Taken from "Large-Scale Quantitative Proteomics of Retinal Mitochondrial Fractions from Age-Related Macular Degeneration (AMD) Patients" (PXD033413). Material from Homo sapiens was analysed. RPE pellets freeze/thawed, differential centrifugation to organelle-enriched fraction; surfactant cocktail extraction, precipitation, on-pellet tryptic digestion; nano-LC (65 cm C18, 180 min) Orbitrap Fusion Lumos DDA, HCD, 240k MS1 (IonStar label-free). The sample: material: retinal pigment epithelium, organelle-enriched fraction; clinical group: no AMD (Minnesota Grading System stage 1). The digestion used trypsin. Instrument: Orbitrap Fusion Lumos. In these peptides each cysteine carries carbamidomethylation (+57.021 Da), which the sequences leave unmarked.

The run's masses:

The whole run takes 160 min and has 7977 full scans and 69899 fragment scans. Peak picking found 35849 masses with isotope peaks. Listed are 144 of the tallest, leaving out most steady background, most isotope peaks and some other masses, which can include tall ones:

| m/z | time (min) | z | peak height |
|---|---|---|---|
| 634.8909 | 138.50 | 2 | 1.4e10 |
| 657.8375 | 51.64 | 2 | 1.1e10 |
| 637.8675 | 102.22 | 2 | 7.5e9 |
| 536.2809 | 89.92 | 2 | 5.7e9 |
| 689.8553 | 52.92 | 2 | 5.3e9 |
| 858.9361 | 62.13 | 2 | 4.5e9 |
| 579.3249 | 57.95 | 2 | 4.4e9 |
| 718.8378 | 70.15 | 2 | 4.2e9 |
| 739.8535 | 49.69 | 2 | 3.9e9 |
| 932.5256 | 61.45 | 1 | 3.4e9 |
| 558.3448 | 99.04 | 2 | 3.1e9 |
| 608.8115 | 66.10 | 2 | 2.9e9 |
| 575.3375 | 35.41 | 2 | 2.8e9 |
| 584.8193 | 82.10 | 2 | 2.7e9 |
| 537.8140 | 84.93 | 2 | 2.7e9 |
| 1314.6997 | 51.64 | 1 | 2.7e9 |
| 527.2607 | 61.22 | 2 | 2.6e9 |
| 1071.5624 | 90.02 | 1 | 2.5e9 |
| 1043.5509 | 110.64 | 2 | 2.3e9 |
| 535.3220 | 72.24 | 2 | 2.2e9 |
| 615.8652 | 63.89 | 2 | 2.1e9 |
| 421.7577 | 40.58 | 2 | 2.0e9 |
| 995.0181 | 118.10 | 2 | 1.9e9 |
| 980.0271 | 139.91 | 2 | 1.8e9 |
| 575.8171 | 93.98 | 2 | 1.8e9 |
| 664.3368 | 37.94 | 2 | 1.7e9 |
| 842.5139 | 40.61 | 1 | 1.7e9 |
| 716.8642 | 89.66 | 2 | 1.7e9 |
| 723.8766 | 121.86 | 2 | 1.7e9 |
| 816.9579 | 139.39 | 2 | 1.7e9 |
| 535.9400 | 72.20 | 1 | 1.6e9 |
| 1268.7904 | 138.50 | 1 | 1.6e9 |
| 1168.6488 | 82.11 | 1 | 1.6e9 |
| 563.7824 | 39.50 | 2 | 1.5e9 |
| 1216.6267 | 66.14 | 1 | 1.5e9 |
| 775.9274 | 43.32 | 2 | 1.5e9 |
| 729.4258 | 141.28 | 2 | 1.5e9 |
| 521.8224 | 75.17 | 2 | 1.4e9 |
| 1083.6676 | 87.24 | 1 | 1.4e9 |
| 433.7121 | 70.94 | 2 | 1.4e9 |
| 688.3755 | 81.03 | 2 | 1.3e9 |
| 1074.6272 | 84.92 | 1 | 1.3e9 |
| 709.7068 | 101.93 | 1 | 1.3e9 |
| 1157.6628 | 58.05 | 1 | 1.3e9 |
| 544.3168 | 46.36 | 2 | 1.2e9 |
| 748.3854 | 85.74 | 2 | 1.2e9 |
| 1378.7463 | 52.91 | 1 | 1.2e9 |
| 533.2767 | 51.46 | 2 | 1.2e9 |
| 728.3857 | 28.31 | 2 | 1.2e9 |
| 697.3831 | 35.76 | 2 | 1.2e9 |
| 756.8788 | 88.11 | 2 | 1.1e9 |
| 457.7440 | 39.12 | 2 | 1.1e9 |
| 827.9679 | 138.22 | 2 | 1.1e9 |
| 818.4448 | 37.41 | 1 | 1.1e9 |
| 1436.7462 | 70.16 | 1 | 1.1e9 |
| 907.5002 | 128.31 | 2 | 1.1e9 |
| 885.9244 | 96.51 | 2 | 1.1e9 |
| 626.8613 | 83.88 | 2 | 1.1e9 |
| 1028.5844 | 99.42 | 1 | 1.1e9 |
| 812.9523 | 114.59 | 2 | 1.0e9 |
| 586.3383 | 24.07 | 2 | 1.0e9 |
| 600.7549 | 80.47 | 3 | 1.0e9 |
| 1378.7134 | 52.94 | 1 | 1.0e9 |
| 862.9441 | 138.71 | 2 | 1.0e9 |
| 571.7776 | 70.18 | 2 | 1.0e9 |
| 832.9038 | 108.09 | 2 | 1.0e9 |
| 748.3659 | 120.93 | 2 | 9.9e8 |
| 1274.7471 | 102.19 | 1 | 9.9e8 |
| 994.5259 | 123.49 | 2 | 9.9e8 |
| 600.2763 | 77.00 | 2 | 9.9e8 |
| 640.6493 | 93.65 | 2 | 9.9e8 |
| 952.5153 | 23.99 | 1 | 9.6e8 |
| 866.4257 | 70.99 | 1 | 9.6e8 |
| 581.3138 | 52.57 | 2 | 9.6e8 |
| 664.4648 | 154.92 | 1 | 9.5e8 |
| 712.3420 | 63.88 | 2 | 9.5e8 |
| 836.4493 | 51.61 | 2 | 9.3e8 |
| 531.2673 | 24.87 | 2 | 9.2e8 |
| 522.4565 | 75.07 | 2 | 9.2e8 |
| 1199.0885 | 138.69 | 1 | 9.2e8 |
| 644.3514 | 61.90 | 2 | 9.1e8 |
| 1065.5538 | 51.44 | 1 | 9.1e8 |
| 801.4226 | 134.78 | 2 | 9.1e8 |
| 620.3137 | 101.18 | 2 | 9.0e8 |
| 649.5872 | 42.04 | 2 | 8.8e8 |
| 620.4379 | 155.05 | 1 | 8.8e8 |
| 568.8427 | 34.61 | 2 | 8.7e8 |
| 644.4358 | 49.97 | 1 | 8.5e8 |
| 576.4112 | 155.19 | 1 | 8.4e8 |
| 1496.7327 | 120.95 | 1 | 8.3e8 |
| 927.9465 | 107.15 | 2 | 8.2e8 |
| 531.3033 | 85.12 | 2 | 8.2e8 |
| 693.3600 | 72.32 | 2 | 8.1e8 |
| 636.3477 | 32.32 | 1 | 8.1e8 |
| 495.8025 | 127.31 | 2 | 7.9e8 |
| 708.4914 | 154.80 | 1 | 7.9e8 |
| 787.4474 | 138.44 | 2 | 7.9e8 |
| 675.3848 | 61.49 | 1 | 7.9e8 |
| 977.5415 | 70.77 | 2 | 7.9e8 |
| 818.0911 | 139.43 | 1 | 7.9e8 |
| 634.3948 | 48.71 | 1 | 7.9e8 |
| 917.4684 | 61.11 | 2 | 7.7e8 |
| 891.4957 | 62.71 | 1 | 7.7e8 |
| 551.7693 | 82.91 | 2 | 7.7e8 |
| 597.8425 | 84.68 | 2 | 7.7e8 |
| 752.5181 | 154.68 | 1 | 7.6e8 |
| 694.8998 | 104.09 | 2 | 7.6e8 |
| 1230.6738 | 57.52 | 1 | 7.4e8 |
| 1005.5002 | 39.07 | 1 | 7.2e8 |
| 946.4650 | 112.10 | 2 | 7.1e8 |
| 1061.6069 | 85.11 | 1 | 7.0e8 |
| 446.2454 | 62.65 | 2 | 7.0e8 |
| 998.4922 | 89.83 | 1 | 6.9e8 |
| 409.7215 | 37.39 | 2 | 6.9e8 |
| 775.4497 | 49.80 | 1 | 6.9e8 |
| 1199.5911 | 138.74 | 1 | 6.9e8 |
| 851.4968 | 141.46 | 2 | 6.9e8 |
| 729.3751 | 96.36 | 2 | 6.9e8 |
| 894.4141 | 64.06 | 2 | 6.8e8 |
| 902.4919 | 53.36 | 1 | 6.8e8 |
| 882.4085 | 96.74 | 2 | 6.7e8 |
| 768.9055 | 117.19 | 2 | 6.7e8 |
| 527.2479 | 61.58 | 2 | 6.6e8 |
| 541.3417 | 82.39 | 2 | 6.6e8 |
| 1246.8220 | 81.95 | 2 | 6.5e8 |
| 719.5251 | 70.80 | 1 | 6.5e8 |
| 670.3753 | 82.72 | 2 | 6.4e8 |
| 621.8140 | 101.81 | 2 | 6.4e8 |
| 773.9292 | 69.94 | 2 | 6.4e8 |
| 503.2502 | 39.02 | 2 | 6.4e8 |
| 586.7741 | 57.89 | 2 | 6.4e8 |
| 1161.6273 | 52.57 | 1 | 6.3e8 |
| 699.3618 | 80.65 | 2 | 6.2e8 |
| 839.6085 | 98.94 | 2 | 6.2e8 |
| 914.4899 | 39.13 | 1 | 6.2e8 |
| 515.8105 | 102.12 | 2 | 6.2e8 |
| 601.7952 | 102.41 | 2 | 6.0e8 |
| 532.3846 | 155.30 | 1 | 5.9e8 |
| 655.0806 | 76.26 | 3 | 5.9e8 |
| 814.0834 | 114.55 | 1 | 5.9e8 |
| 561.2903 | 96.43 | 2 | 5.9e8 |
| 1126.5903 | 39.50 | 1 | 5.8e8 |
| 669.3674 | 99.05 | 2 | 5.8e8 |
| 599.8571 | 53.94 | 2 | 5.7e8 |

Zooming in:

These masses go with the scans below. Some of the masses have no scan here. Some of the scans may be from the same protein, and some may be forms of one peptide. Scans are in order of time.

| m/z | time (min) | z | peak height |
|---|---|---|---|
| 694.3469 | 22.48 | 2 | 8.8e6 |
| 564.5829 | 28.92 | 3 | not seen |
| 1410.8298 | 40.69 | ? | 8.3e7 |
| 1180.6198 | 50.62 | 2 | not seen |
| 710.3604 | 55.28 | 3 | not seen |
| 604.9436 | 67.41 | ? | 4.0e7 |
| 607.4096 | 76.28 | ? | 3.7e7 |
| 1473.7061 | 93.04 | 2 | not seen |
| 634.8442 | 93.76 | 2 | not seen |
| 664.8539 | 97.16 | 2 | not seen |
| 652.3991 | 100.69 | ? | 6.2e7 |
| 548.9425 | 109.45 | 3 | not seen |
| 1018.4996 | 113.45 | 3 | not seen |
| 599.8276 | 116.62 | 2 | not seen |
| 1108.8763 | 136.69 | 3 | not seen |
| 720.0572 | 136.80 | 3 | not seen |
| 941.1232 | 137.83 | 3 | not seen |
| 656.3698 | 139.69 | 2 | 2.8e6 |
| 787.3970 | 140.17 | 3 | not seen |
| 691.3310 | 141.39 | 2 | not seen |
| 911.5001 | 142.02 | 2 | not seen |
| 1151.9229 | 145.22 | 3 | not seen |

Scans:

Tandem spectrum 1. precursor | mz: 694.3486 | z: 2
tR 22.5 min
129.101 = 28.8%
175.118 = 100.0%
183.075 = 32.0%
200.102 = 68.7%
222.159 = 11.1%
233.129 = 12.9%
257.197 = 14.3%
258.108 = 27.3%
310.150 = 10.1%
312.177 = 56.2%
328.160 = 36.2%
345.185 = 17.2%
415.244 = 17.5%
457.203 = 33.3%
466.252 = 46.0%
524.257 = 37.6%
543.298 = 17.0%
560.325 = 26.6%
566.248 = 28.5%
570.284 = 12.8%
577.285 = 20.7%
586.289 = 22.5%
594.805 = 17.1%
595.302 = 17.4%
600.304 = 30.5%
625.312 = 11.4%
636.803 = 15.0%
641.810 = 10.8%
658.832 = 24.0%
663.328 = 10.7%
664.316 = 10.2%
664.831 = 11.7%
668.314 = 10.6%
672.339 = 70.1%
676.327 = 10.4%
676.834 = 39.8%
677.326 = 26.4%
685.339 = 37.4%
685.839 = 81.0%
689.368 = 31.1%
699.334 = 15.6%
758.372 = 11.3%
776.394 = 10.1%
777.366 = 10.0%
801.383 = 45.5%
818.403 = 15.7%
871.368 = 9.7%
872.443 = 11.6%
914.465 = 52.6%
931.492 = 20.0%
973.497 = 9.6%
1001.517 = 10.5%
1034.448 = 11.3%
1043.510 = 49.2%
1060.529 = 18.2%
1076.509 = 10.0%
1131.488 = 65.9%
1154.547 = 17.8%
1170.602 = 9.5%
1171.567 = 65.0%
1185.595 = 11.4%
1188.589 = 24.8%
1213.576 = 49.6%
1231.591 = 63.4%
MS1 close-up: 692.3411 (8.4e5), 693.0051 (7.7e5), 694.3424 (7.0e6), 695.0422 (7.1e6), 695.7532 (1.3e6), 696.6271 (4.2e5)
First choice: AQQELEEQTRR - 99%
Protein: Moesin (MSN, P26038)
What each peak is: y1 at 175.118, y4 at 560.325, y5 at 689.368, y5^2 at 345.185, y6 at 818.403, y7 at 931.492, y7^2 at 466.252, y8 at 1060.529, y9 at 1188.589, y9^2 at 594.805, y10^2 at 658.832, b2 at 200.102, b3 at 328.160, b4 at 457.203, b5 at 570.284, b6 at 699.334, b10 at 1213.576, y3-NH3 at 415.244, y4-NH3 at 543.298, y5-NH3 at 672.339, y6-NH3 at 801.383, y7-NH3 at 914.465, y8-NH3 at 1043.510, y9-H2O at 1170.602, y9-NH3 at 1171.567, y9-NH3^2 at 586.289, b2-NH3 at 183.075, b3-H2O at 310.150, p-H2O^2 at 685.339, p-NH3^2 at 685.839, int(QE) at 258.108, y9^2+i at 595.302

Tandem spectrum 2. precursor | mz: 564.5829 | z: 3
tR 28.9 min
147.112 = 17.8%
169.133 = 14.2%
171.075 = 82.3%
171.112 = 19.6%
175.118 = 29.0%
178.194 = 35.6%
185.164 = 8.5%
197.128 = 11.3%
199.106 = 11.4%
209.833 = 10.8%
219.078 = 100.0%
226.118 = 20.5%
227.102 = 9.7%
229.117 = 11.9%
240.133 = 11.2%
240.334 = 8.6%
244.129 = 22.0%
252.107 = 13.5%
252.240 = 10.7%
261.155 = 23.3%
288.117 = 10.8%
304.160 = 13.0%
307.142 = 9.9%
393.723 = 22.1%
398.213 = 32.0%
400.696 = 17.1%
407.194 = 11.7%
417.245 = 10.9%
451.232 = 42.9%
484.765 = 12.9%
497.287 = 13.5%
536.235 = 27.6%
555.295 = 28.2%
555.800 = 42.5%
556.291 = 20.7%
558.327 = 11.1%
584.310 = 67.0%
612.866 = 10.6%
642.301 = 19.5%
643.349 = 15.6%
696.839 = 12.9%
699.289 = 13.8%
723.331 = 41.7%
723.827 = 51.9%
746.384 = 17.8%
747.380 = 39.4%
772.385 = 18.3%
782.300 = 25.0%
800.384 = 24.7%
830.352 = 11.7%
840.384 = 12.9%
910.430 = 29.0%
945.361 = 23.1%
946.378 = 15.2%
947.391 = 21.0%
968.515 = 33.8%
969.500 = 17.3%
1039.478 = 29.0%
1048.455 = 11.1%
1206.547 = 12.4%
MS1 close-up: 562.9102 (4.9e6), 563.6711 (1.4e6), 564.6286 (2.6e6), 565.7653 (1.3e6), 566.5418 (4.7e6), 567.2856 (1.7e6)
First choice: DMYDKEYYSVHNK - 99%
Protein: Hepatocyte growth factor receptor (MET, P08581)
What each peak is: y1 at 147.112, y2 at 261.155, y3 at 398.213, y4 at 497.287, y5 at 584.310, y6 at 747.380, y7 at 910.430, y8 at 1039.478, y11^2 at 723.331, b6 at 782.300, b7 at 945.361, y2-NH3 at 244.129, a2 at 219.078, int(YDK) at 407.194, int(YDKE) at 536.235, y11^2+i at 723.827

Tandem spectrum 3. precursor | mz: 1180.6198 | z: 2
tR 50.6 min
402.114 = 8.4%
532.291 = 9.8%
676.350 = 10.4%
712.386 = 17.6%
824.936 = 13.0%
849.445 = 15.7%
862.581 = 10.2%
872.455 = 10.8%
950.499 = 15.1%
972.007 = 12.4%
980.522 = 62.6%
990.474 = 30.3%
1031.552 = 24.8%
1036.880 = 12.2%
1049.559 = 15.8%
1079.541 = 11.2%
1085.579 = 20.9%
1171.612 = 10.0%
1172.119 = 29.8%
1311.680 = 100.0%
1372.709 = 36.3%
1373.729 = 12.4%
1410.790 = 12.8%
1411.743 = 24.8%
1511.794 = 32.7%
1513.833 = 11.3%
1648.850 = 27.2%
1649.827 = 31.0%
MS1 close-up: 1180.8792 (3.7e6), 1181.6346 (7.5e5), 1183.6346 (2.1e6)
First choice: IATDPTIHTVPEGRPVNVCVGK - 90%
Protein: Alpha-1,2-mannosyltransferase ALG9 (ALG9, Q9H6U8)
What each peak is: y6 at 676.350, y8 at 872.455, y10 at 1085.579, y12 at 1311.680, y14 at 1511.794, y15 at 1648.850, y15^2 at 824.936, y18^2 at 980.522, b7 at 712.386, b8 at 849.445, b9 at 950.499, b10 at 1049.559, y18-NH3^2 at 972.007, y20-H2O^2 at 1079.541, b10-H2O at 1031.552, p-H2O^2 at 1171.612, p-NH3^2 at 1172.119

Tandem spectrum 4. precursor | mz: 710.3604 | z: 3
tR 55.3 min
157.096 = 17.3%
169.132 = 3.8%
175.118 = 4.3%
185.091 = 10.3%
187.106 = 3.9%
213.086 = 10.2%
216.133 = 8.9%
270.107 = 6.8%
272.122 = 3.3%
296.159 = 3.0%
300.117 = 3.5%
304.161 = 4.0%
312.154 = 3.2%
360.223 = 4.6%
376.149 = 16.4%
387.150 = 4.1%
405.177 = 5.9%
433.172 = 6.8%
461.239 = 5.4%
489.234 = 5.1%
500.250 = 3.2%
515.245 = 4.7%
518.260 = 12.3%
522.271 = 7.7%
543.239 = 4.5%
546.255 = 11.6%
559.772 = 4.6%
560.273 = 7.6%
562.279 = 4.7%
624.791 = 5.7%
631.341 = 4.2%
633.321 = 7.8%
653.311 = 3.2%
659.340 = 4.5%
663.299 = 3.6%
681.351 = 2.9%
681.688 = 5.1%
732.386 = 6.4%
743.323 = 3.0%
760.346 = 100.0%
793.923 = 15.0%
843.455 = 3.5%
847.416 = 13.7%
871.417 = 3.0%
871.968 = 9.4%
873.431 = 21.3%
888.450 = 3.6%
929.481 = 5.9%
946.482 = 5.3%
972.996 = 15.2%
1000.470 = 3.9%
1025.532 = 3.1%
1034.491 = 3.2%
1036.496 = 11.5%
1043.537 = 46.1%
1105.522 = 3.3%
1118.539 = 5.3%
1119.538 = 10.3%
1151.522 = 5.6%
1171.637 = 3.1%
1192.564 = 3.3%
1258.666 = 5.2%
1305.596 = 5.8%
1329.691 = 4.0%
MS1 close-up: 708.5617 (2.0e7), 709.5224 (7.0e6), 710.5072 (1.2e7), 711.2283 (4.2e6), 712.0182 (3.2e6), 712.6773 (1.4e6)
First choice: SPSN[Deamidated]GVGSLASKPVDVASDNVK - 99%
Protein: Trimeric intracellular cation channel type B (TMEM38B, Q9NVV0)
What each peak is: y3 at 360.223, y5 at 562.279, y6 at 633.321, y7 at 732.386, y8 at 847.416, y9 at 946.482, y10 at 1043.537, y10^2 at 522.271, y11 at 1171.637, y12 at 1258.666, y13 at 1329.691, y16^2 at 793.923, y17^2 at 843.455, y18^2 at 871.968, y19^2 at 929.481, y20^2 at 972.996, y21^3 at 681.351, b2 at 185.091, b3 at 272.122, b4 at 387.150, b6 at 543.239, b10 at 871.417, y10-H2O at 1025.532, a2 at 157.096, a6 at 515.245, int(PSN[Deamidated]) at 300.117, int(PVD) at 312.154, y21^3+i at 681.688

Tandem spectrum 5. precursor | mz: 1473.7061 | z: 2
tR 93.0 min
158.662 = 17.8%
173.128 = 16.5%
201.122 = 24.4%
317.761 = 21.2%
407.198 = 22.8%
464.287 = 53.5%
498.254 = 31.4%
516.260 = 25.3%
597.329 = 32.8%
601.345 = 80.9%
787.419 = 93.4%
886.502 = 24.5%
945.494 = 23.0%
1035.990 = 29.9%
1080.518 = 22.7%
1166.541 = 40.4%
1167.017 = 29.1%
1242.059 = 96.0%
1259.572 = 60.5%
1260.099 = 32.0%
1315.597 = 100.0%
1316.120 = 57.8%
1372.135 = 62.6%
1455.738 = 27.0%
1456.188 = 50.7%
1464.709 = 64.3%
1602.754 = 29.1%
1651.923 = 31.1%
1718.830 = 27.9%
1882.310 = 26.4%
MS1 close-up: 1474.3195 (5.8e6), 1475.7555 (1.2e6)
First choice: SLVESVSSSPNKESNEEEQVWHFLGK - 90%
Protein: Inorganic pyrophosphatase 2, mitochondrial (PPA2, Q9H2U2)
What each peak is: y4 at 464.287, y5 at 601.345, y6 at 787.419, y7 at 886.502, y13 at 1602.754, y17^2 at 1035.990, y20^2 at 1166.541, y22^2 at 1259.572, b2 at 201.122, b5 at 516.260, b20^2 at 1080.518, b22^2 at 1242.059, b23^2 at 1315.597, b24^2 at 1372.135, b5-H2O at 498.254, b6-H2O at 597.329, a2 at 173.128, p-H2O^2 at 1464.709

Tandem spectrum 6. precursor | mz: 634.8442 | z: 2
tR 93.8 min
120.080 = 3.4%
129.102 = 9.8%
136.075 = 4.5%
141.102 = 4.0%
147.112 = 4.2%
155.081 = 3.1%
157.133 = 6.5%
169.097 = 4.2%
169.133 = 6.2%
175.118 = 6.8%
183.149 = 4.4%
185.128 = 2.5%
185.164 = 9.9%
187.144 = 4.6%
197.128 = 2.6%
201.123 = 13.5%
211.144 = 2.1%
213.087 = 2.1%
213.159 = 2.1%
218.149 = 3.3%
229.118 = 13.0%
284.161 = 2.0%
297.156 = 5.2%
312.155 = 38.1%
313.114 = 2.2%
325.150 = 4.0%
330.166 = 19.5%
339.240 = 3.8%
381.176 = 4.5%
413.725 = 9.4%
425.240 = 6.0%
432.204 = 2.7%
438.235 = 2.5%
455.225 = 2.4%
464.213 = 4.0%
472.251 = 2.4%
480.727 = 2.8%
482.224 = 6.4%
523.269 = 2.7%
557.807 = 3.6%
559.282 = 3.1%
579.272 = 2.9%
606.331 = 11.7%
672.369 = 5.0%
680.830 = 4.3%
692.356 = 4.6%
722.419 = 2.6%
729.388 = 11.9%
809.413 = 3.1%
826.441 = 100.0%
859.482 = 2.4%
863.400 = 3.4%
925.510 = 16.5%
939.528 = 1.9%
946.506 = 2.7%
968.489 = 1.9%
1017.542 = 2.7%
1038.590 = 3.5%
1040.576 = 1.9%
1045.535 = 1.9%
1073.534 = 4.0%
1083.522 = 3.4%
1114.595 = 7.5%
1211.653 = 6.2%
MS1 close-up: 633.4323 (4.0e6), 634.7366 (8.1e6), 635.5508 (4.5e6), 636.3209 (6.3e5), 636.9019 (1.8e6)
First choice: DLTIPGLSPAER - 99%
Protein: Acyl-CoA dehydrogenase family member 11 (ACAD11, Q709F0)
What each peak is: y1 at 175.118, y4 at 472.251, y5 at 559.282, y6 at 672.369, y7 at 729.388, y8 at 826.441, y8^2 at 413.725, y9 at 939.528, y10 at 1040.576, b2 at 229.118, b3 at 330.166, y4-NH3 at 455.225, y8-NH3 at 809.413, b3-H2O at 312.155, b4-H2O at 425.240, a2 at 201.123, int(PA-CO) at 141.102, int(PG) at 155.081, int(PA) at 169.097, int(IP-CO) at 183.149, int(IP) at 211.144

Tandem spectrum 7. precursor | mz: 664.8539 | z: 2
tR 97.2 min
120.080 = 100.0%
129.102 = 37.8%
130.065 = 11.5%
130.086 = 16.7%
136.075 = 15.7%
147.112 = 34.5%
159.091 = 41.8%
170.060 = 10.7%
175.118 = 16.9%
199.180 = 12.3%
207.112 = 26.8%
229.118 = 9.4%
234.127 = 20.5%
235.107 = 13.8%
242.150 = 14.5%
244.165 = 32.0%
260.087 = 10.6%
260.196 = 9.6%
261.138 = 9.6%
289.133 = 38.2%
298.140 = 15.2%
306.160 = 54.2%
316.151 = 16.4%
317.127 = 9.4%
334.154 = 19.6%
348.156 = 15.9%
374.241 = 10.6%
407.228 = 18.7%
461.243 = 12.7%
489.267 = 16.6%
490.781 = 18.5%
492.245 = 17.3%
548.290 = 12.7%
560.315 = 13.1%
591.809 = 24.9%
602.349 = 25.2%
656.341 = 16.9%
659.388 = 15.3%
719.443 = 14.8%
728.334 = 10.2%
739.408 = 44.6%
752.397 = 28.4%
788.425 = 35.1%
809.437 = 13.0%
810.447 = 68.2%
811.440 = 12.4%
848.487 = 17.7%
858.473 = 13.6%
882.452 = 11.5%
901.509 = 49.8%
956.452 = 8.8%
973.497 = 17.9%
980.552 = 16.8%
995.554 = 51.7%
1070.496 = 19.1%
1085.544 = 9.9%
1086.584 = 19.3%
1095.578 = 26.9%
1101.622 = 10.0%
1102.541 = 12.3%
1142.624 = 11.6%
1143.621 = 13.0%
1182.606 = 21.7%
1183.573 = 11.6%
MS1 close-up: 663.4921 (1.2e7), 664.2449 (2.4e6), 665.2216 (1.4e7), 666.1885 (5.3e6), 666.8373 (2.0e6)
First choice: WFFEALKYPK - 99%
Protein: TLC domain-containing protein 4 (TLCD4, Q96MV1)
What each peak is: y1 at 147.112, y2 at 244.165, y3 at 407.228, y6 at 719.443, y7 at 848.487, y8 at 995.554, y9 at 1142.624, b2 at 334.154, b8 at 1085.544, b9 at 1182.606, y1-H2O at 129.102, y1-NH3 at 130.086, a2 at 306.160, p-NH3^2 at 656.341, int(FEA) at 348.156, imm(F) at 120.080, imm(Y) at 136.075, imm(W) at 159.091, y9+i at 1143.621

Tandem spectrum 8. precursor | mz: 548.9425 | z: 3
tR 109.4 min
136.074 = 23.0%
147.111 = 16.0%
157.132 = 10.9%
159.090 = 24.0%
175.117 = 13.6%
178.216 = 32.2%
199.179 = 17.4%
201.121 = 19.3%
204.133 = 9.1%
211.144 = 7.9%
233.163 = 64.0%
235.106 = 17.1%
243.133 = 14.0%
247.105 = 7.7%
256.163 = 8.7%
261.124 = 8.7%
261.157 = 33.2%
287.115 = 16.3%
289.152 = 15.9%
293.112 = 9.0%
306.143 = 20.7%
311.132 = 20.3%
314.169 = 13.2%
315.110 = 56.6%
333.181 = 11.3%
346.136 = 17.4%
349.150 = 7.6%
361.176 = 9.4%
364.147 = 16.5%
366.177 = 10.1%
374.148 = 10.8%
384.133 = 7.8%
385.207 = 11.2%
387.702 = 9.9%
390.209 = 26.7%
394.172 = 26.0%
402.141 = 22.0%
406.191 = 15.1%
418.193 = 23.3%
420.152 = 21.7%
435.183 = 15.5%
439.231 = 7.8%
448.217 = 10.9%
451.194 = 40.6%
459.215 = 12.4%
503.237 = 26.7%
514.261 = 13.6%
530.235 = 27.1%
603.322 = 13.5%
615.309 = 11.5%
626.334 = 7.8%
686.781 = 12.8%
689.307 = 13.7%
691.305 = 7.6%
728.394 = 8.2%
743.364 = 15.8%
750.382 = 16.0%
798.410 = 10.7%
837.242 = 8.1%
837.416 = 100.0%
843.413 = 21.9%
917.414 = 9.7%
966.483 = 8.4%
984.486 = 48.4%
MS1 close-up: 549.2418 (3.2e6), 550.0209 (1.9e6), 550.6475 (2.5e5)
First choice: DLHHWIDLTFGYK - 99%
Protein: WD repeat-containing protein 81 (WDR81, Q562E7)
What each peak is: y1 at 147.111, y4 at 514.261, y5 at 615.309, y6 at 728.394, y7 at 843.413, b3 at 366.177, b4 at 503.237, b5 at 689.307, b7 at 917.414, b7^2 at 459.215, a2 at 201.121, imm(Y) at 136.074, imm(W) at 159.090

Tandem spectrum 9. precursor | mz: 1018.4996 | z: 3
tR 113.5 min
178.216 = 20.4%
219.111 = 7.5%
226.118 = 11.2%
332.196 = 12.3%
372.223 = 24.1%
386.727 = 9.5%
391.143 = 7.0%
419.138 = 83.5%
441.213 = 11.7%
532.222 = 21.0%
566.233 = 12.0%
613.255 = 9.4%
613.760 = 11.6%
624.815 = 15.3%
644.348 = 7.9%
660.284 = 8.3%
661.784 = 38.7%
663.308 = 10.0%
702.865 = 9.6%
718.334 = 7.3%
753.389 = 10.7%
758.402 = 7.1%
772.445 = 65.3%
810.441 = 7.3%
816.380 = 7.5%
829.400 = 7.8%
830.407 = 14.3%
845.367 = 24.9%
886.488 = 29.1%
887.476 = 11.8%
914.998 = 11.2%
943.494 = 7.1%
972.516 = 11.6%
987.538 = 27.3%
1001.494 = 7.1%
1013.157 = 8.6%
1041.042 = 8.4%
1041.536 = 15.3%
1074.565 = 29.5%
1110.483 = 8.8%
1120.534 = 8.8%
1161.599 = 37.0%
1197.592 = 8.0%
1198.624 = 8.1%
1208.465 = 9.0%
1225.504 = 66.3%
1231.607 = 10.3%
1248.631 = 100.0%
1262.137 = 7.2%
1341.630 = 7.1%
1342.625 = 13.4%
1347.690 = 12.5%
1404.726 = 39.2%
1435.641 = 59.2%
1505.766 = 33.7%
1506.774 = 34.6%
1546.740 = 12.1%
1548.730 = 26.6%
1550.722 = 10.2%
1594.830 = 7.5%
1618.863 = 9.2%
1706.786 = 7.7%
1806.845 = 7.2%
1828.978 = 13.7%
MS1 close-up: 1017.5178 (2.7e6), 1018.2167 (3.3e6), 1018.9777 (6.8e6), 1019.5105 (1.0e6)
First choice: [Gln->pyro-Glu]-QFCLQNAQHDPLLTGVSSSTNPFRPQK - 99%
Protein: Guanine nucleotide-binding protein G(I)/G(S)/G(O) subunit gamma-5 (GNG5, P63218) (or a close relative)
What each peak is: y3 at 372.223, y6 at 772.445, y6^2 at 386.727, y7 at 886.488, y8 at 987.538, y9 at 1074.565, y10 at 1161.599, y11 at 1248.631, y11^2 at 624.815, y12 at 1347.690, y13 at 1404.726, y13^2 at 702.865, y14 at 1505.766, y14^2 at 753.389, y15 at 1618.863, y17 at 1828.978, y17^2 at 914.998, y18^2 at 972.516, y19^2 at 1041.042, b3 at 419.138, b4 at 532.222, b5 at 660.284, b7 at 845.367, b9 at 1110.483, b10 at 1225.504, b10^2 at 613.255, b11^2 at 661.784, b12 at 1435.641, b12^2 at 718.334, b13 at 1548.730, b15 at 1706.786, b24^2 at 1341.630, y11-NH3 at 1231.607, b10-NH3 at 1208.465, b14-H2O^2 at 816.380, a3 at 391.143, int(PQ) at 226.118, b10^2+i at 613.760, y19^2+i at 1041.536, y14+i at 1506.774

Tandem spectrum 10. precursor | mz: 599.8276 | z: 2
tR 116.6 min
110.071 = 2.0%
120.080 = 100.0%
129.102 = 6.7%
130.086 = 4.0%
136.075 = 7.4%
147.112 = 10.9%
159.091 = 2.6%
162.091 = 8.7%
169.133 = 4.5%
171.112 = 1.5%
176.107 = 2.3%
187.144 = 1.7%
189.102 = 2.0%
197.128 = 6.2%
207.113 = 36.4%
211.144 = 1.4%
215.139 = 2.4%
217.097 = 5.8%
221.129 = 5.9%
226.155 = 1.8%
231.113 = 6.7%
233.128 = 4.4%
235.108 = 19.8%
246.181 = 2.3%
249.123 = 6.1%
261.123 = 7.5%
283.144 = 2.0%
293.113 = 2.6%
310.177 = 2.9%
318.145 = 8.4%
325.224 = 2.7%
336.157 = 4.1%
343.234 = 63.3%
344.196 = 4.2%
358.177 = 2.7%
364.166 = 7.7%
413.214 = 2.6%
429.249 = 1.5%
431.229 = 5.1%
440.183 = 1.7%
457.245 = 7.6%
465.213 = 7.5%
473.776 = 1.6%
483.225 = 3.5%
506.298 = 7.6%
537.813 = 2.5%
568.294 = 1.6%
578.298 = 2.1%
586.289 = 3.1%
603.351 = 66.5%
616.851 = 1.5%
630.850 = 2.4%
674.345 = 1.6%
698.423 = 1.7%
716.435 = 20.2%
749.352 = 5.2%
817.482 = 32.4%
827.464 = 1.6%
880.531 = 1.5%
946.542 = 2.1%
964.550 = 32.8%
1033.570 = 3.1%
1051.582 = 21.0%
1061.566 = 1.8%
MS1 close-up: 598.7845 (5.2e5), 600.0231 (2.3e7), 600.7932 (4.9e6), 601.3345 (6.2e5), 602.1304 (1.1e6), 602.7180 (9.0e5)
First choice: FSFTLPYPVK - 99%
Protein: Very-long-chain (3R)-3-hydroxyacyl-CoA dehydratase 3 (HACD3, Q9P035)
What each peak is: y1 at 147.112, y2 at 246.181, y3 at 343.234, y4 at 506.298, y5 at 603.351, y6 at 716.435, y7 at 817.482, y8 at 964.550, y9 at 1051.582, b2 at 235.108, b4 at 483.225, y1-H2O at 129.102, y1-NH3 at 130.086, y3-H2O at 325.224, y8-H2O at 946.542, y8-H2O^2 at 473.776, y9-H2O at 1033.570, b2-H2O at 217.097, b3-H2O at 364.166, b4-H2O at 465.213, b5-H2O at 578.298, a2 at 207.113, int(PV-CO) at 169.133, int(TL-CO) at 187.144, int(PV) at 197.128, int(LP) at 211.144, int(TL) at 215.139, int(FT-CO) at 221.129, int(FT-H2O) at 231.113, int(PY-CO) at 233.128, int(FT) at 249.123, int(PY) at 261.123, int(SFT-H2O) at 318.145, int(SFT) at 336.157, int(PYP) at 358.177, int(PYPV) at 457.245, imm(F) at 120.080, imm(Y) at 136.075

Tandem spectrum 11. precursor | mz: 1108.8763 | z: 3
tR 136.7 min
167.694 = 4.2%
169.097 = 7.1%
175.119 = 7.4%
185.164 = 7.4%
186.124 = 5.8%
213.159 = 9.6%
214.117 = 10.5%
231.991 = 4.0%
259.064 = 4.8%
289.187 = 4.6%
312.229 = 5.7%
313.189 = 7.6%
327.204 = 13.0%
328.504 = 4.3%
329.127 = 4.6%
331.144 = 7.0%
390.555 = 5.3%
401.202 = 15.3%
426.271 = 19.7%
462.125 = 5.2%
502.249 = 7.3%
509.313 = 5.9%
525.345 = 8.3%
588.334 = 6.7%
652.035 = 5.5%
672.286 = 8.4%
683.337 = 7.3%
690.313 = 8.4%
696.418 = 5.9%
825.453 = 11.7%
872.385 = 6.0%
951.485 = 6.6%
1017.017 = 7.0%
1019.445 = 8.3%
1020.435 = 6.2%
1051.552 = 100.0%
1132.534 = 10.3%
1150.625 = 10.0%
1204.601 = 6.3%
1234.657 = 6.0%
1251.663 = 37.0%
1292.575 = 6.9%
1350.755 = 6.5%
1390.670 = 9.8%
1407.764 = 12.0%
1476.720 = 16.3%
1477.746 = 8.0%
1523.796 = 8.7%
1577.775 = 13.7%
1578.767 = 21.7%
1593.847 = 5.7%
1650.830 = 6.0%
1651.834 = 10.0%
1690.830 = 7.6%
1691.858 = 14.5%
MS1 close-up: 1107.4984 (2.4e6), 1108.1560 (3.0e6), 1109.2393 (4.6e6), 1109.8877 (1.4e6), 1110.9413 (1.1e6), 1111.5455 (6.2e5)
First choice: LGCEDSPIFICPALTGAN[Deamidated]GVTVPEEGLTLHR - 95%
Protein: Butyrophilin subfamily 2 member A1 (BTN2A1, Q7KYR7)
What each peak is: y1 at 175.119, y6 at 696.418, y7 at 825.453, y9 at 1051.552, y10 at 1150.625, y11 at 1251.663, y12 at 1350.755, y13 at 1407.764, y15 at 1593.847, y16 at 1650.830, y20^2 at 1017.017, y29^2 at 1577.775, b3 at 331.144, b8 at 872.385, b9 at 1019.445, b10 at 1132.534, b11 at 1292.575, y11-NH3 at 1234.657, int(PA) at 169.097, int(CPA) at 329.127, int(EGLT) at 401.202, y16+i at 1651.834

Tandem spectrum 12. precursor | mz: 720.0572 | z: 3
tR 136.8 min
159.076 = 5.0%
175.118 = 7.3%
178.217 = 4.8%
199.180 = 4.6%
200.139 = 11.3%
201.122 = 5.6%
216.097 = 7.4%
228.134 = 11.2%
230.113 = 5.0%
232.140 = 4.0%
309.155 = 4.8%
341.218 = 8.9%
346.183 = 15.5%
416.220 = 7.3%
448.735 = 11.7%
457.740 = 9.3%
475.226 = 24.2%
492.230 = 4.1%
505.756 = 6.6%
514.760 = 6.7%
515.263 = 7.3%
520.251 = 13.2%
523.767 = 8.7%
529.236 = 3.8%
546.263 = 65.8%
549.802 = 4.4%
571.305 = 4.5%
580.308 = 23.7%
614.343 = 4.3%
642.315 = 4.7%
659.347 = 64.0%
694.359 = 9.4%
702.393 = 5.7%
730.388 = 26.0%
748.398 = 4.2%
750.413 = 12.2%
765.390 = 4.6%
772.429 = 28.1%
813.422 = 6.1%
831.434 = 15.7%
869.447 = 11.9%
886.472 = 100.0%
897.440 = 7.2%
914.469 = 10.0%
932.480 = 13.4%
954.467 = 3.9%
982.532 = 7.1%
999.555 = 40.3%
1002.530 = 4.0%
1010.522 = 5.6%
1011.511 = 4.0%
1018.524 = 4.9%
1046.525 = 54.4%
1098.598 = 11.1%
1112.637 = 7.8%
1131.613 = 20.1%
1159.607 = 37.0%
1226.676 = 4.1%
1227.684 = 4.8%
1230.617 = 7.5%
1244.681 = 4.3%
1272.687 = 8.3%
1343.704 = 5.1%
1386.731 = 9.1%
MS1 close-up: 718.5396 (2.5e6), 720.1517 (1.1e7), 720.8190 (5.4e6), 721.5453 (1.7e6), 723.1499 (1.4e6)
First choice: ERFSPLTTNLINLLAENGR - 99%
Protein: ATP synthase peripheral stalk subunit OSCP, mitochondrial (ATP5PO, P48047)
What each peak is: y1 at 175.118, y2 at 232.140, y3 at 346.183, y4 at 475.226, y5 at 546.263, y6 at 659.347, y7 at 772.429, y8 at 886.472, y9 at 999.555, y10 at 1112.637, y11 at 1226.676, b4 at 520.251, b5^2 at 309.155, b6 at 730.388, b7 at 831.434, b7^2 at 416.220, b8 at 932.480, b9 at 1046.525, b9^2 at 523.767, b10 at 1159.607, b10^2 at 580.308, b11 at 1272.687, b12 at 1386.731, b13^2 at 750.413, y5-NH3 at 529.236, y6-NH3 at 642.315, y8-NH3 at 869.447, y9-NH3 at 982.532, b7-H2O at 813.422, b8-H2O at 914.469, b8-H2O^2 at 457.740, b9-H2O^2 at 514.760, b10-H2O^2 at 571.305, a6 at 702.393, a9 at 1018.524, a10 at 1131.613, int(NL-CO) at 200.139, int(TN) at 216.097, int(NL) at 228.134, int(NLI) at 341.218, b9-H2O^2+i at 515.263, y11+i at 1227.684

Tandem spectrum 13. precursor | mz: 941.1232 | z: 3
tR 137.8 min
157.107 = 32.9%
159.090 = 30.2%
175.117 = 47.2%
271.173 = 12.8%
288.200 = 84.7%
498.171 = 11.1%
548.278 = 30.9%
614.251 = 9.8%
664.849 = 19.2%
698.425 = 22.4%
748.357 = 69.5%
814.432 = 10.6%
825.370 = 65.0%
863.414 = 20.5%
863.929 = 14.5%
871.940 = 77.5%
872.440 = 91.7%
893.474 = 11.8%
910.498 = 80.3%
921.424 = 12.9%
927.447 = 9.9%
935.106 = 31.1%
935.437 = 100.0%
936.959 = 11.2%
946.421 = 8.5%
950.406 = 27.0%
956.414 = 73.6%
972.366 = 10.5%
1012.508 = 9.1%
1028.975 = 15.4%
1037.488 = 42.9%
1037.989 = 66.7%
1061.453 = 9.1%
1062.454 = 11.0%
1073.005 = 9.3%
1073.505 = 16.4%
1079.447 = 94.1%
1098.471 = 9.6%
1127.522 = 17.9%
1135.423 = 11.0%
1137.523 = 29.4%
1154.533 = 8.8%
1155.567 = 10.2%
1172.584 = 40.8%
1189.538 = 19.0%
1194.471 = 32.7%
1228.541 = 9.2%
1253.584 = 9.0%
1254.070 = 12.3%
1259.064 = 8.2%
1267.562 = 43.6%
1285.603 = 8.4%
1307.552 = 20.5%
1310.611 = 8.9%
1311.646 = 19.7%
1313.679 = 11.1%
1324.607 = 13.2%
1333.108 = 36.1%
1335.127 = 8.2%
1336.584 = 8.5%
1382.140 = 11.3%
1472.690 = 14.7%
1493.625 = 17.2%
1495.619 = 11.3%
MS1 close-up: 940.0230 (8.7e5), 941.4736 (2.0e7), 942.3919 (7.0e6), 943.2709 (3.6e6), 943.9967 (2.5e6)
First choice: RPLFLAPDFDRWLDESDAEMELR - 99%
Protein: Very-long-chain (3R)-3-hydroxyacyl-CoA dehydratase 3 (HACD3, Q9P035)
What each peak is: y1 at 175.117, y2 at 288.200, y4 at 548.278, y6 at 748.357, y8 at 950.406, y9 at 1079.447, y10 at 1194.471, y11 at 1307.552, y12 at 1493.625, y13^2 at 825.370, y15^2 at 956.414, y17^2 at 1062.454, y22^2 at 1333.108, b6 at 698.425, b8 at 910.498, b10 at 1172.584, b11^2 at 664.849, b13^2 at 814.432, b14^2 at 871.940, b17^2 at 1037.488, b18^2 at 1073.005, b19^2 at 1137.523, b21^2 at 1267.562, y1-H2O at 157.107, y2-NH3 at 271.173, y9-H2O at 1061.453, y22-NH3^2 at 1324.607, b8-NH3 at 893.474, b10-NH3 at 1155.567, b11-NH3 at 1311.646, b14-NH3^2 at 863.414, b15-H2O^2 at 927.447, b17-NH3^2 at 1028.975, b21-NH3^2 at 1259.064, p-H2O^3 at 935.106, p-NH3^3 at 935.437, imm(W) at 159.090, b14^2+i at 872.440, b17^2+i at 1037.989, b18^2+i at 1073.505

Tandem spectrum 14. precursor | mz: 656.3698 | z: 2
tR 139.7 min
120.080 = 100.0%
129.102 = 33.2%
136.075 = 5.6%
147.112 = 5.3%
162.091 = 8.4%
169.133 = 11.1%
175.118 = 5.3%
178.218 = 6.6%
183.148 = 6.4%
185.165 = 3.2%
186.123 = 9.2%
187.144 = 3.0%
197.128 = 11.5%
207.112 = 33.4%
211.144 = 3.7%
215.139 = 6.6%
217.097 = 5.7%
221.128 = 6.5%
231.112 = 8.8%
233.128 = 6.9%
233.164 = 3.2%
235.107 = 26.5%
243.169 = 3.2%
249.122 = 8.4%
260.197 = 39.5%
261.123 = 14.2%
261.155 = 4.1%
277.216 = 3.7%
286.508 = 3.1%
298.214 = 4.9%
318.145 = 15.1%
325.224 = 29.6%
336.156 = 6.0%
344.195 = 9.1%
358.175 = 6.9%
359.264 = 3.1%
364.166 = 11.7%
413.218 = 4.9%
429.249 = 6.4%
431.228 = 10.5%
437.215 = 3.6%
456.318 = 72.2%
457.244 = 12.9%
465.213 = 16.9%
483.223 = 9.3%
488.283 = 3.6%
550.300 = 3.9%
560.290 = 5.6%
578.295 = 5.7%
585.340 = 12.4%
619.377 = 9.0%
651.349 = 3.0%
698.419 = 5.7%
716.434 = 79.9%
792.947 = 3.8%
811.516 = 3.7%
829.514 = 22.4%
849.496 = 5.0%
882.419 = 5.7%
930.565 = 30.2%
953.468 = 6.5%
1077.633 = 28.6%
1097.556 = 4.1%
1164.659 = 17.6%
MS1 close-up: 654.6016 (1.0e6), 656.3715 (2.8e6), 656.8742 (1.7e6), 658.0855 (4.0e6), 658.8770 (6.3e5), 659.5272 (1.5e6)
Against scan 10, this peptide measures about 113.08 Da heavier. The peaks in common include scan 10's b2 and b4. Shifted by that mass: scan 10's y1 to 260.197 (y2 here), y2 to 359.264 (y3 here), y3 to 456.318 (y4 here), y4 to 619.377 (y5 here), y5 to 716.434 (y6 here).
First choice: FSFTLPYPVKI - 99%
Protein: Very-long-chain (3R)-3-hydroxyacyl-CoA dehydratase 3 (HACD3, Q9P035)
What each peak is: y2 at 260.197, y3 at 359.264, y4 at 456.318, y5 at 619.377, y6 at 716.434, y7 at 829.514, y8 at 930.565, y9 at 1077.633, y10 at 1164.659, b2 at 235.107, b4 at 483.223, b8 at 953.468, y2-NH3 at 243.169, b2-H2O at 217.097, b3-H2O at 364.166, b4-H2O at 465.213, b5-H2O at 578.295, a2 at 207.112, int(PV-CO) at 169.133, int(LP-CO) at 183.148, int(TL-CO) at 187.144, int(PV) at 197.128, int(LP) at 211.144, int(TL) at 215.139, int(FT-CO) at 221.128, int(FT-H2O) at 231.112, int(PY-CO) at 233.128, int(FT) at 249.122, int(PY) at 261.123, int(SFT-H2O) at 318.145, int(PVK) at 325.224, int(SFT) at 336.156, int(PYP) at 358.175, int(PYPV) at 457.244, int(YPVK) at 488.283, int(PYPVK) at 585.340, imm(F) at 120.080, imm(Y) at 136.075

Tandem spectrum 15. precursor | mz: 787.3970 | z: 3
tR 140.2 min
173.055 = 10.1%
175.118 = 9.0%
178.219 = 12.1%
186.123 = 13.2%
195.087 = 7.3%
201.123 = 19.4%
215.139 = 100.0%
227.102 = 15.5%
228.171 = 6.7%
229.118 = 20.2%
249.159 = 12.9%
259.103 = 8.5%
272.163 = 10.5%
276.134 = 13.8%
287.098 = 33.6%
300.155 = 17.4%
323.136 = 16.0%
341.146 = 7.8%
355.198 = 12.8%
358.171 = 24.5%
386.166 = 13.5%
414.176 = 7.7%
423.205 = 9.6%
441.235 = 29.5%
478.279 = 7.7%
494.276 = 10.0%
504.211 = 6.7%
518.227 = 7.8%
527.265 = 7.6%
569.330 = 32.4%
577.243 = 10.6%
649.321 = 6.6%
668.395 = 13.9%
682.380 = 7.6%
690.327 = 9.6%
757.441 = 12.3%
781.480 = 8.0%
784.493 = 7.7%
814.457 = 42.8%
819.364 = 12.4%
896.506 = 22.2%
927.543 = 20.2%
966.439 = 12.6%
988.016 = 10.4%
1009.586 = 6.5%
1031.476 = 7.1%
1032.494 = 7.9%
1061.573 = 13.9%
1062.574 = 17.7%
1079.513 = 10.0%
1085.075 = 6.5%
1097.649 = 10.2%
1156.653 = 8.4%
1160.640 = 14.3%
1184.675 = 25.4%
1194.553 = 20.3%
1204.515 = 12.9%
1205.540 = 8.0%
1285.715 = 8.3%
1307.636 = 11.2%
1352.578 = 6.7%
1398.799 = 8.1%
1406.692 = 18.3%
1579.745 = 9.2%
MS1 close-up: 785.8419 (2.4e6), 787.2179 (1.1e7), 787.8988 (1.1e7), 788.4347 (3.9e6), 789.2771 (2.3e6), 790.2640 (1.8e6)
First choice: GDNVYEFHLEFLDLVKPEPV - 99%
Protein: Very-long-chain (3R)-3-hydroxyacyl-CoA dehydratase 3 (HACD3, Q9P035)
What each peak is: y2 at 215.139, y4 at 441.235, y5 at 569.330, y6 at 668.395, y7 at 781.480, y8 at 896.506, y9 at 1009.586, y10 at 1156.653, y11 at 1285.715, y12 at 1398.799, y16^2 at 988.016, b2 at 173.055, b3 at 287.098, b4 at 386.166, b10 at 1204.515, a3 at 259.103, a4 at 358.171, int(KPE) at 355.198, int(EFH) at 414.176, int(YEFH) at 577.243

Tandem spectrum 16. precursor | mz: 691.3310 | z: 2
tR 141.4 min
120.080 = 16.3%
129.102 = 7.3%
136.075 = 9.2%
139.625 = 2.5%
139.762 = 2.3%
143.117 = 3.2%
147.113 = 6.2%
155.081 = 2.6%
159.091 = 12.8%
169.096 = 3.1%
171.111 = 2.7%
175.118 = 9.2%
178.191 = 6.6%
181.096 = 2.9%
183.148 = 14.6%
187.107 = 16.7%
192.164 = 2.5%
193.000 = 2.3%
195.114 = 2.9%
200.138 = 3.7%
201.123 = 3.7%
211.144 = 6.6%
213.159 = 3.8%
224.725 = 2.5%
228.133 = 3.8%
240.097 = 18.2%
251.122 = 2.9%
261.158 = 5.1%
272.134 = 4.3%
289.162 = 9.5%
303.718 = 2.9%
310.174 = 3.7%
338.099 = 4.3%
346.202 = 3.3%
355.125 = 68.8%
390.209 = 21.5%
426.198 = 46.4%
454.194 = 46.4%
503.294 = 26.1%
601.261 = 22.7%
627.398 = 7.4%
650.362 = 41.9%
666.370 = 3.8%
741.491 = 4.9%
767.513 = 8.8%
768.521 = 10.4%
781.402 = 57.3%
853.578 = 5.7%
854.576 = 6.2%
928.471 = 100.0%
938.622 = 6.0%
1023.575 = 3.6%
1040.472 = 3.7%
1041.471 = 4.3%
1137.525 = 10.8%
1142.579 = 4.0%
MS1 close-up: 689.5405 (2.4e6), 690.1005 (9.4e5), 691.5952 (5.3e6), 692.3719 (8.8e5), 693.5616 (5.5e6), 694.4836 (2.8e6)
First choice: [Gln->pyro-Glu]-QQDVFMFLTNR - 99%
Protein: Procollagen-lysine,2-oxoglutarate 5-dioxygenase 1 (PLOD1, Q02809)
What each peak is: y1 at 175.118, y2 at 289.162, y3 at 390.209, y4 at 503.294, y5 at 650.362, y6 at 781.402, y7 at 928.471, b2 at 240.097, b3 at 355.125, b4 at 454.194, b5 at 601.261, y2-NH3 at 272.134, b3-NH3 at 338.099, a4 at 426.198, int(FL) at 261.158, imm(F) at 120.080

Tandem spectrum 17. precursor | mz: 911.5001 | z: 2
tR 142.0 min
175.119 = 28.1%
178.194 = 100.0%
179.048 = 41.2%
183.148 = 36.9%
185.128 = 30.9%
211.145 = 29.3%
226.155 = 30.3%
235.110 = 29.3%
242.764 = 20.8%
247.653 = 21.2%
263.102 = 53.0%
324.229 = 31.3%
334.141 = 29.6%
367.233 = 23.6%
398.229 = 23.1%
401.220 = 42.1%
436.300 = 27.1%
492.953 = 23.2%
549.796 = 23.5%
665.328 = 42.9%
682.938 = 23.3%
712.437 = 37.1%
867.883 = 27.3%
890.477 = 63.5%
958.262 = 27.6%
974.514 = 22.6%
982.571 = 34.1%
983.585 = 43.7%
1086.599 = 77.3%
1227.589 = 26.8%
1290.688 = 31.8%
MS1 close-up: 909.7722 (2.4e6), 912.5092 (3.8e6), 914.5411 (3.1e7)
First choice: ALFSIGFPVPKPILYC - 90%
Protein: Acyl-CoA dehydrogenase family member 11 (ACAD11, Q709F0)
What each peak is: y1 at 179.048, y5 at 665.328, y7 at 890.477, y9 at 1086.599, y11 at 1290.688, b2 at 185.128, b4-H2O at 401.220, int(PIL) at 324.229, int(PKPILY) at 712.437

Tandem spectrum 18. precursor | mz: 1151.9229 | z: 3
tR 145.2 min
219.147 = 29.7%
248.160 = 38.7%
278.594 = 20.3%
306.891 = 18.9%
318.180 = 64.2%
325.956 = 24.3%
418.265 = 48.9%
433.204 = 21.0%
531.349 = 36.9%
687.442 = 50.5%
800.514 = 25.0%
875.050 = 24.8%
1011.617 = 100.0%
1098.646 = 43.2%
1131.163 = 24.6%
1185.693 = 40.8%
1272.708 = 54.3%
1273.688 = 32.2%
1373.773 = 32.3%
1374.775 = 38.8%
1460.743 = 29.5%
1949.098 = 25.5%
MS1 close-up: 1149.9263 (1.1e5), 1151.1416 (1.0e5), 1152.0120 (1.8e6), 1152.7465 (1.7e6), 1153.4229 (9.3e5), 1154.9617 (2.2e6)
First choice: GIFVEGLSCVLDGIFGTGNGSTSSSPNIGVLGITK - 90%
Protein: Solute carrier family 23 member 2 (SLC23A2, Q9UGH3)
What each peak is: y2 at 248.160, y4 at 418.265, y5 at 531.349, y7 at 687.442, y8 at 800.514, y10 at 1011.617, y11 at 1098.646, y12 at 1185.693, y13 at 1272.708, y14 at 1373.773, b3 at 318.180, b14 at 1460.743, int(FVEG) at 433.204, y14+i at 1374.775

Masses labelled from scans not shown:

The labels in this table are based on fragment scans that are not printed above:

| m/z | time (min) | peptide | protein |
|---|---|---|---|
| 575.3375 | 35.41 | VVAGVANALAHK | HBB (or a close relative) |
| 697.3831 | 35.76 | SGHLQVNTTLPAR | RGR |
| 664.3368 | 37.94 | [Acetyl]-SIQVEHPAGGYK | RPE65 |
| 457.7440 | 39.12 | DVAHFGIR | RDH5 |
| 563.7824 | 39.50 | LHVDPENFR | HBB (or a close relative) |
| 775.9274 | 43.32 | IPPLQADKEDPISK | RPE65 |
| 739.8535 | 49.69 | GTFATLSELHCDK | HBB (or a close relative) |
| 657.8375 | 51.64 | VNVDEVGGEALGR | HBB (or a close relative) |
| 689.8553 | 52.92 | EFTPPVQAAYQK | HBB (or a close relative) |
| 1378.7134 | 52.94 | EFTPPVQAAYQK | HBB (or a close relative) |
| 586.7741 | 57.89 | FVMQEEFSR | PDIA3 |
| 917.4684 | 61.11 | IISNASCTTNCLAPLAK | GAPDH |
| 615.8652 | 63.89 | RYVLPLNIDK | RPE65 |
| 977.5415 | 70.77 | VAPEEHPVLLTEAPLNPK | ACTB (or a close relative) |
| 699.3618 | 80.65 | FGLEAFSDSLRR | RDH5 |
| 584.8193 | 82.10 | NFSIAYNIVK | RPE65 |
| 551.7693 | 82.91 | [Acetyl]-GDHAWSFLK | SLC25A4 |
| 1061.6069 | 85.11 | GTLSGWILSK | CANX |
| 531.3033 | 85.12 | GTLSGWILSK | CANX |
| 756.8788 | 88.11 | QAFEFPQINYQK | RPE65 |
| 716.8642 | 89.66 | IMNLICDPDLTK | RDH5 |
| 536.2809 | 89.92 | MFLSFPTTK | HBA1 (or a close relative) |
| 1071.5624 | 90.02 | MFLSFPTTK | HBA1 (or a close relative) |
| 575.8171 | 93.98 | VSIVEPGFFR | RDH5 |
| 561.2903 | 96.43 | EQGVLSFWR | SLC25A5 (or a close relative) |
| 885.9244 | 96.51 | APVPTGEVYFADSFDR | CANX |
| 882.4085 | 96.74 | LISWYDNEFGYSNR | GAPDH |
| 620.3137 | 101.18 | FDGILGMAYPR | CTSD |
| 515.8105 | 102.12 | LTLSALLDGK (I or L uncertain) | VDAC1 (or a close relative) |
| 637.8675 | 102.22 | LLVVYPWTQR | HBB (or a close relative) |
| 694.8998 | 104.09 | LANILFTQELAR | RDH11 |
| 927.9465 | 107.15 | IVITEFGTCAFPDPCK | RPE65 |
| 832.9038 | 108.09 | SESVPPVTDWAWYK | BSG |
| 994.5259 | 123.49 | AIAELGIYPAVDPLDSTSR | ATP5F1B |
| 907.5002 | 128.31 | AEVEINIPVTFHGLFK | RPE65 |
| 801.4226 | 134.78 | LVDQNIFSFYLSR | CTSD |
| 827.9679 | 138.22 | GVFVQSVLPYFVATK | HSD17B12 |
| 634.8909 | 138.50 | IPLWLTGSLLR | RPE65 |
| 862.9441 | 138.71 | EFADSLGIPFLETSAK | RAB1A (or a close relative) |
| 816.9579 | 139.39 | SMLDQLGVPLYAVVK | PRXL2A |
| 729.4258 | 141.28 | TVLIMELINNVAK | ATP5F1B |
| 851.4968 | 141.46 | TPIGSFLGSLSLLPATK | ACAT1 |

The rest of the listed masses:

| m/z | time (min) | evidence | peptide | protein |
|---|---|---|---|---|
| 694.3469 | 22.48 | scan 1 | AQQELEEQTRR | MSN |
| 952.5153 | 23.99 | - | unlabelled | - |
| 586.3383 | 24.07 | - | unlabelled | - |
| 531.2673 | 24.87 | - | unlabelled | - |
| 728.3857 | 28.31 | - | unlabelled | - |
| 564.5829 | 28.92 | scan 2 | DMYDKEYYSVHNK | MET |
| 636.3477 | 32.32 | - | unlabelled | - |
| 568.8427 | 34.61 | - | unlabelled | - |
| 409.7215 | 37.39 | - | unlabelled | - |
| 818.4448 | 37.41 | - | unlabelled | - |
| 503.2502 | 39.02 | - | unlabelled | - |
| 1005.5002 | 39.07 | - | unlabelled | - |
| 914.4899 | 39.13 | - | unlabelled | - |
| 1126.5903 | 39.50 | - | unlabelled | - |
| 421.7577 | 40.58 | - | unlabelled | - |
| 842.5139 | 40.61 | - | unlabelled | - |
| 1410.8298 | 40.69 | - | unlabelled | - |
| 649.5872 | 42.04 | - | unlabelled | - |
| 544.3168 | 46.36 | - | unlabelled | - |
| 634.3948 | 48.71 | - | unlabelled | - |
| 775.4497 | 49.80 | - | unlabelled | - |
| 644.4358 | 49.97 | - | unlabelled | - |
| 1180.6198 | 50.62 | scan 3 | IATDPTIHTVPEGRPVNVCVGK | ALG9 |
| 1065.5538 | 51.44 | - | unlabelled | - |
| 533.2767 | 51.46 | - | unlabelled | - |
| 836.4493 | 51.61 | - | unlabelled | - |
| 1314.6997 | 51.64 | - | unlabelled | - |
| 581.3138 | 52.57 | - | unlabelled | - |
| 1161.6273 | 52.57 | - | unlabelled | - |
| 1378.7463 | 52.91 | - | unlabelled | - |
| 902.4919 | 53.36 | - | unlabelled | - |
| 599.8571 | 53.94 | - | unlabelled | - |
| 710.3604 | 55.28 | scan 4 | SPSN[Deamidated]GVGSLASKPVDVASDNVK | TMEM38B |
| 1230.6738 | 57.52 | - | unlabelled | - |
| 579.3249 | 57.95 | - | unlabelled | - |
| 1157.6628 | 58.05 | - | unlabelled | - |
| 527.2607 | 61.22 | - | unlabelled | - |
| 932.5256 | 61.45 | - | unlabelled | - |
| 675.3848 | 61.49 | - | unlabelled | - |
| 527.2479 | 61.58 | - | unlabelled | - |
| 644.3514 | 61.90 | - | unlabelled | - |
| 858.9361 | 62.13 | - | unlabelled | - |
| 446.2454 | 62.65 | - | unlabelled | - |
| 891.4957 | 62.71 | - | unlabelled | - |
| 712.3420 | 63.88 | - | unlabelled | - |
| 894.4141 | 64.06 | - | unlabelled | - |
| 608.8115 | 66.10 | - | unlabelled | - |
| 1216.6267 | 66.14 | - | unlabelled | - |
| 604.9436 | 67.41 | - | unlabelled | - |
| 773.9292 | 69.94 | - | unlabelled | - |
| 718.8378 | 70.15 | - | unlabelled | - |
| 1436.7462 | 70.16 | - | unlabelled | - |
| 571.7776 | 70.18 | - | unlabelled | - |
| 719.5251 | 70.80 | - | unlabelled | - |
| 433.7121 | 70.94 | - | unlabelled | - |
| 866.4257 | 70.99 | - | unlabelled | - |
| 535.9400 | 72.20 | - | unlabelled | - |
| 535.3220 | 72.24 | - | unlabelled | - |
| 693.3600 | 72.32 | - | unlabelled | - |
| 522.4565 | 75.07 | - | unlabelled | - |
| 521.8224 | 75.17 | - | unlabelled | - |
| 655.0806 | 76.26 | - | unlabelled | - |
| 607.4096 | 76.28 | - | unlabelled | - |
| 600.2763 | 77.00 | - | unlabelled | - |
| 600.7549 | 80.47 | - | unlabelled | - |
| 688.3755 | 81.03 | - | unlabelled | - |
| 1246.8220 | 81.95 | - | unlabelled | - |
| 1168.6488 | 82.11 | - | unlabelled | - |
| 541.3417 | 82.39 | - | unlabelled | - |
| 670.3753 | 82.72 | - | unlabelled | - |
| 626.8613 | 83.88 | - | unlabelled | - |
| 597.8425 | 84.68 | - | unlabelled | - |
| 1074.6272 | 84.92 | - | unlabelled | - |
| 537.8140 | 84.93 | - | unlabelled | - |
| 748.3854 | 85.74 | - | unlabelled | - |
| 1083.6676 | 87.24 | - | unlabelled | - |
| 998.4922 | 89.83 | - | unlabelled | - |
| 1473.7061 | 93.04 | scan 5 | SLVESVSSSPNKESNEEEQVWHFLGK | PPA2 |
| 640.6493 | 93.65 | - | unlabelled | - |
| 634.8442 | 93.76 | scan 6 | DLTIPGLSPAER | ACAD11 |
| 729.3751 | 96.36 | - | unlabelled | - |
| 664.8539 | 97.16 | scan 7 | WFFEALKYPK | TLCD4 |
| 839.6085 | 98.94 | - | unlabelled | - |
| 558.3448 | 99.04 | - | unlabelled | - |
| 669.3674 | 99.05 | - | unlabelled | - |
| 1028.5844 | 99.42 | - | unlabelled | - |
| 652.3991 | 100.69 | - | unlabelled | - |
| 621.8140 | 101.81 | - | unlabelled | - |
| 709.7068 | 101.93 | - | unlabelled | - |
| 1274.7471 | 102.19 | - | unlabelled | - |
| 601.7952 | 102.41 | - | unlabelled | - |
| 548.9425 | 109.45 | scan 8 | DLHHWIDLTFGYK | WDR81 |
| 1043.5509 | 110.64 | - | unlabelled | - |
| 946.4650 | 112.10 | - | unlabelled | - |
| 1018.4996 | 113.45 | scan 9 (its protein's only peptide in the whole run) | [Gln->pyro-Glu]-QFCLQNAQHDPLLTGVSSSTNPFRPQK | GNG5 (or a close relative) (rests on one peptide) |
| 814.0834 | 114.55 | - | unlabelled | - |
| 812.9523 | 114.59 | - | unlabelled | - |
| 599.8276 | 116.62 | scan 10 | FSFTLPYPVK | HACD3 |
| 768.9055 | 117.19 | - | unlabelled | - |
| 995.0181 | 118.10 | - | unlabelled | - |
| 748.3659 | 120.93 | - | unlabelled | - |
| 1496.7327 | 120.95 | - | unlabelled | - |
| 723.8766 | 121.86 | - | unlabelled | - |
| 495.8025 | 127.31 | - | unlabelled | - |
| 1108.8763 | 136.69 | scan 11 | LGCEDSPIFICPALTGAN[Deamidated]GVTVPEEGLTLHR | BTN2A1 |
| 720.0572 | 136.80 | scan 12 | ERFSPLTTNLINLLAENGR | ATP5PO |
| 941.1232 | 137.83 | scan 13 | RPLFLAPDFDRWLDESDAEMELR | HACD3 |
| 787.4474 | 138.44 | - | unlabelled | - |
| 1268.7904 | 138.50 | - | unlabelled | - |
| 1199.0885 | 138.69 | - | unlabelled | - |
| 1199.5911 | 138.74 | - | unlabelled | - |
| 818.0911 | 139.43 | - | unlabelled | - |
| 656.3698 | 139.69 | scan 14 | FSFTLPYPVKI | HACD3 |
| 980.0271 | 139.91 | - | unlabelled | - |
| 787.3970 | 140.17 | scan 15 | GDNVYEFHLEFLDLVKPEPV | HACD3 |
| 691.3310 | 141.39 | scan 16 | [Gln->pyro-Glu]-QQDVFMFLTNR | PLOD1 |
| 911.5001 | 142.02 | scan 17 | ALFSIGFPVPKPILYC | ACAD11 |
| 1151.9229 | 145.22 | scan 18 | GIFVEGLSCVLDGIFGTGNGSTSSSPNIGVLGITK | SLC23A2 |
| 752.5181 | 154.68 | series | probably an ethoxylated polymer, in a series 44.026 Da apart in neutral mass | - |
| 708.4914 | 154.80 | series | probably an ethoxylated polymer, in a series 44.026 Da apart in neutral mass | - |
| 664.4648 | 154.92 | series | probably an ethoxylated polymer, in a series 44.026 Da apart in neutral mass | - |
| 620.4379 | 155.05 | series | probably an ethoxylated polymer, in a series 44.026 Da apart in neutral mass | - |
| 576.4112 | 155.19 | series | probably an ethoxylated polymer, in a series 44.026 Da apart in neutral mass | - |
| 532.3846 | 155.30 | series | probably an ethoxylated polymer, in a series 44.026 Da apart in neutral mass | - |

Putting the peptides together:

- Scans 6 and 17: 2 peptides of Acyl-CoA dehydrogenase family member 11 (ACAD11, Q709F0). These scans cover residues 93-108 and 131-142 of its 780 residues.
- Scans 10, 13, 14 and 15: 4 peptides of Very-long-chain (3R)-3-hydroxyacyl-CoA dehydratase 3 (HACD3, Q9P035). These scans cover residues 51-70, 99-121 and 310-320 of its 362 residues.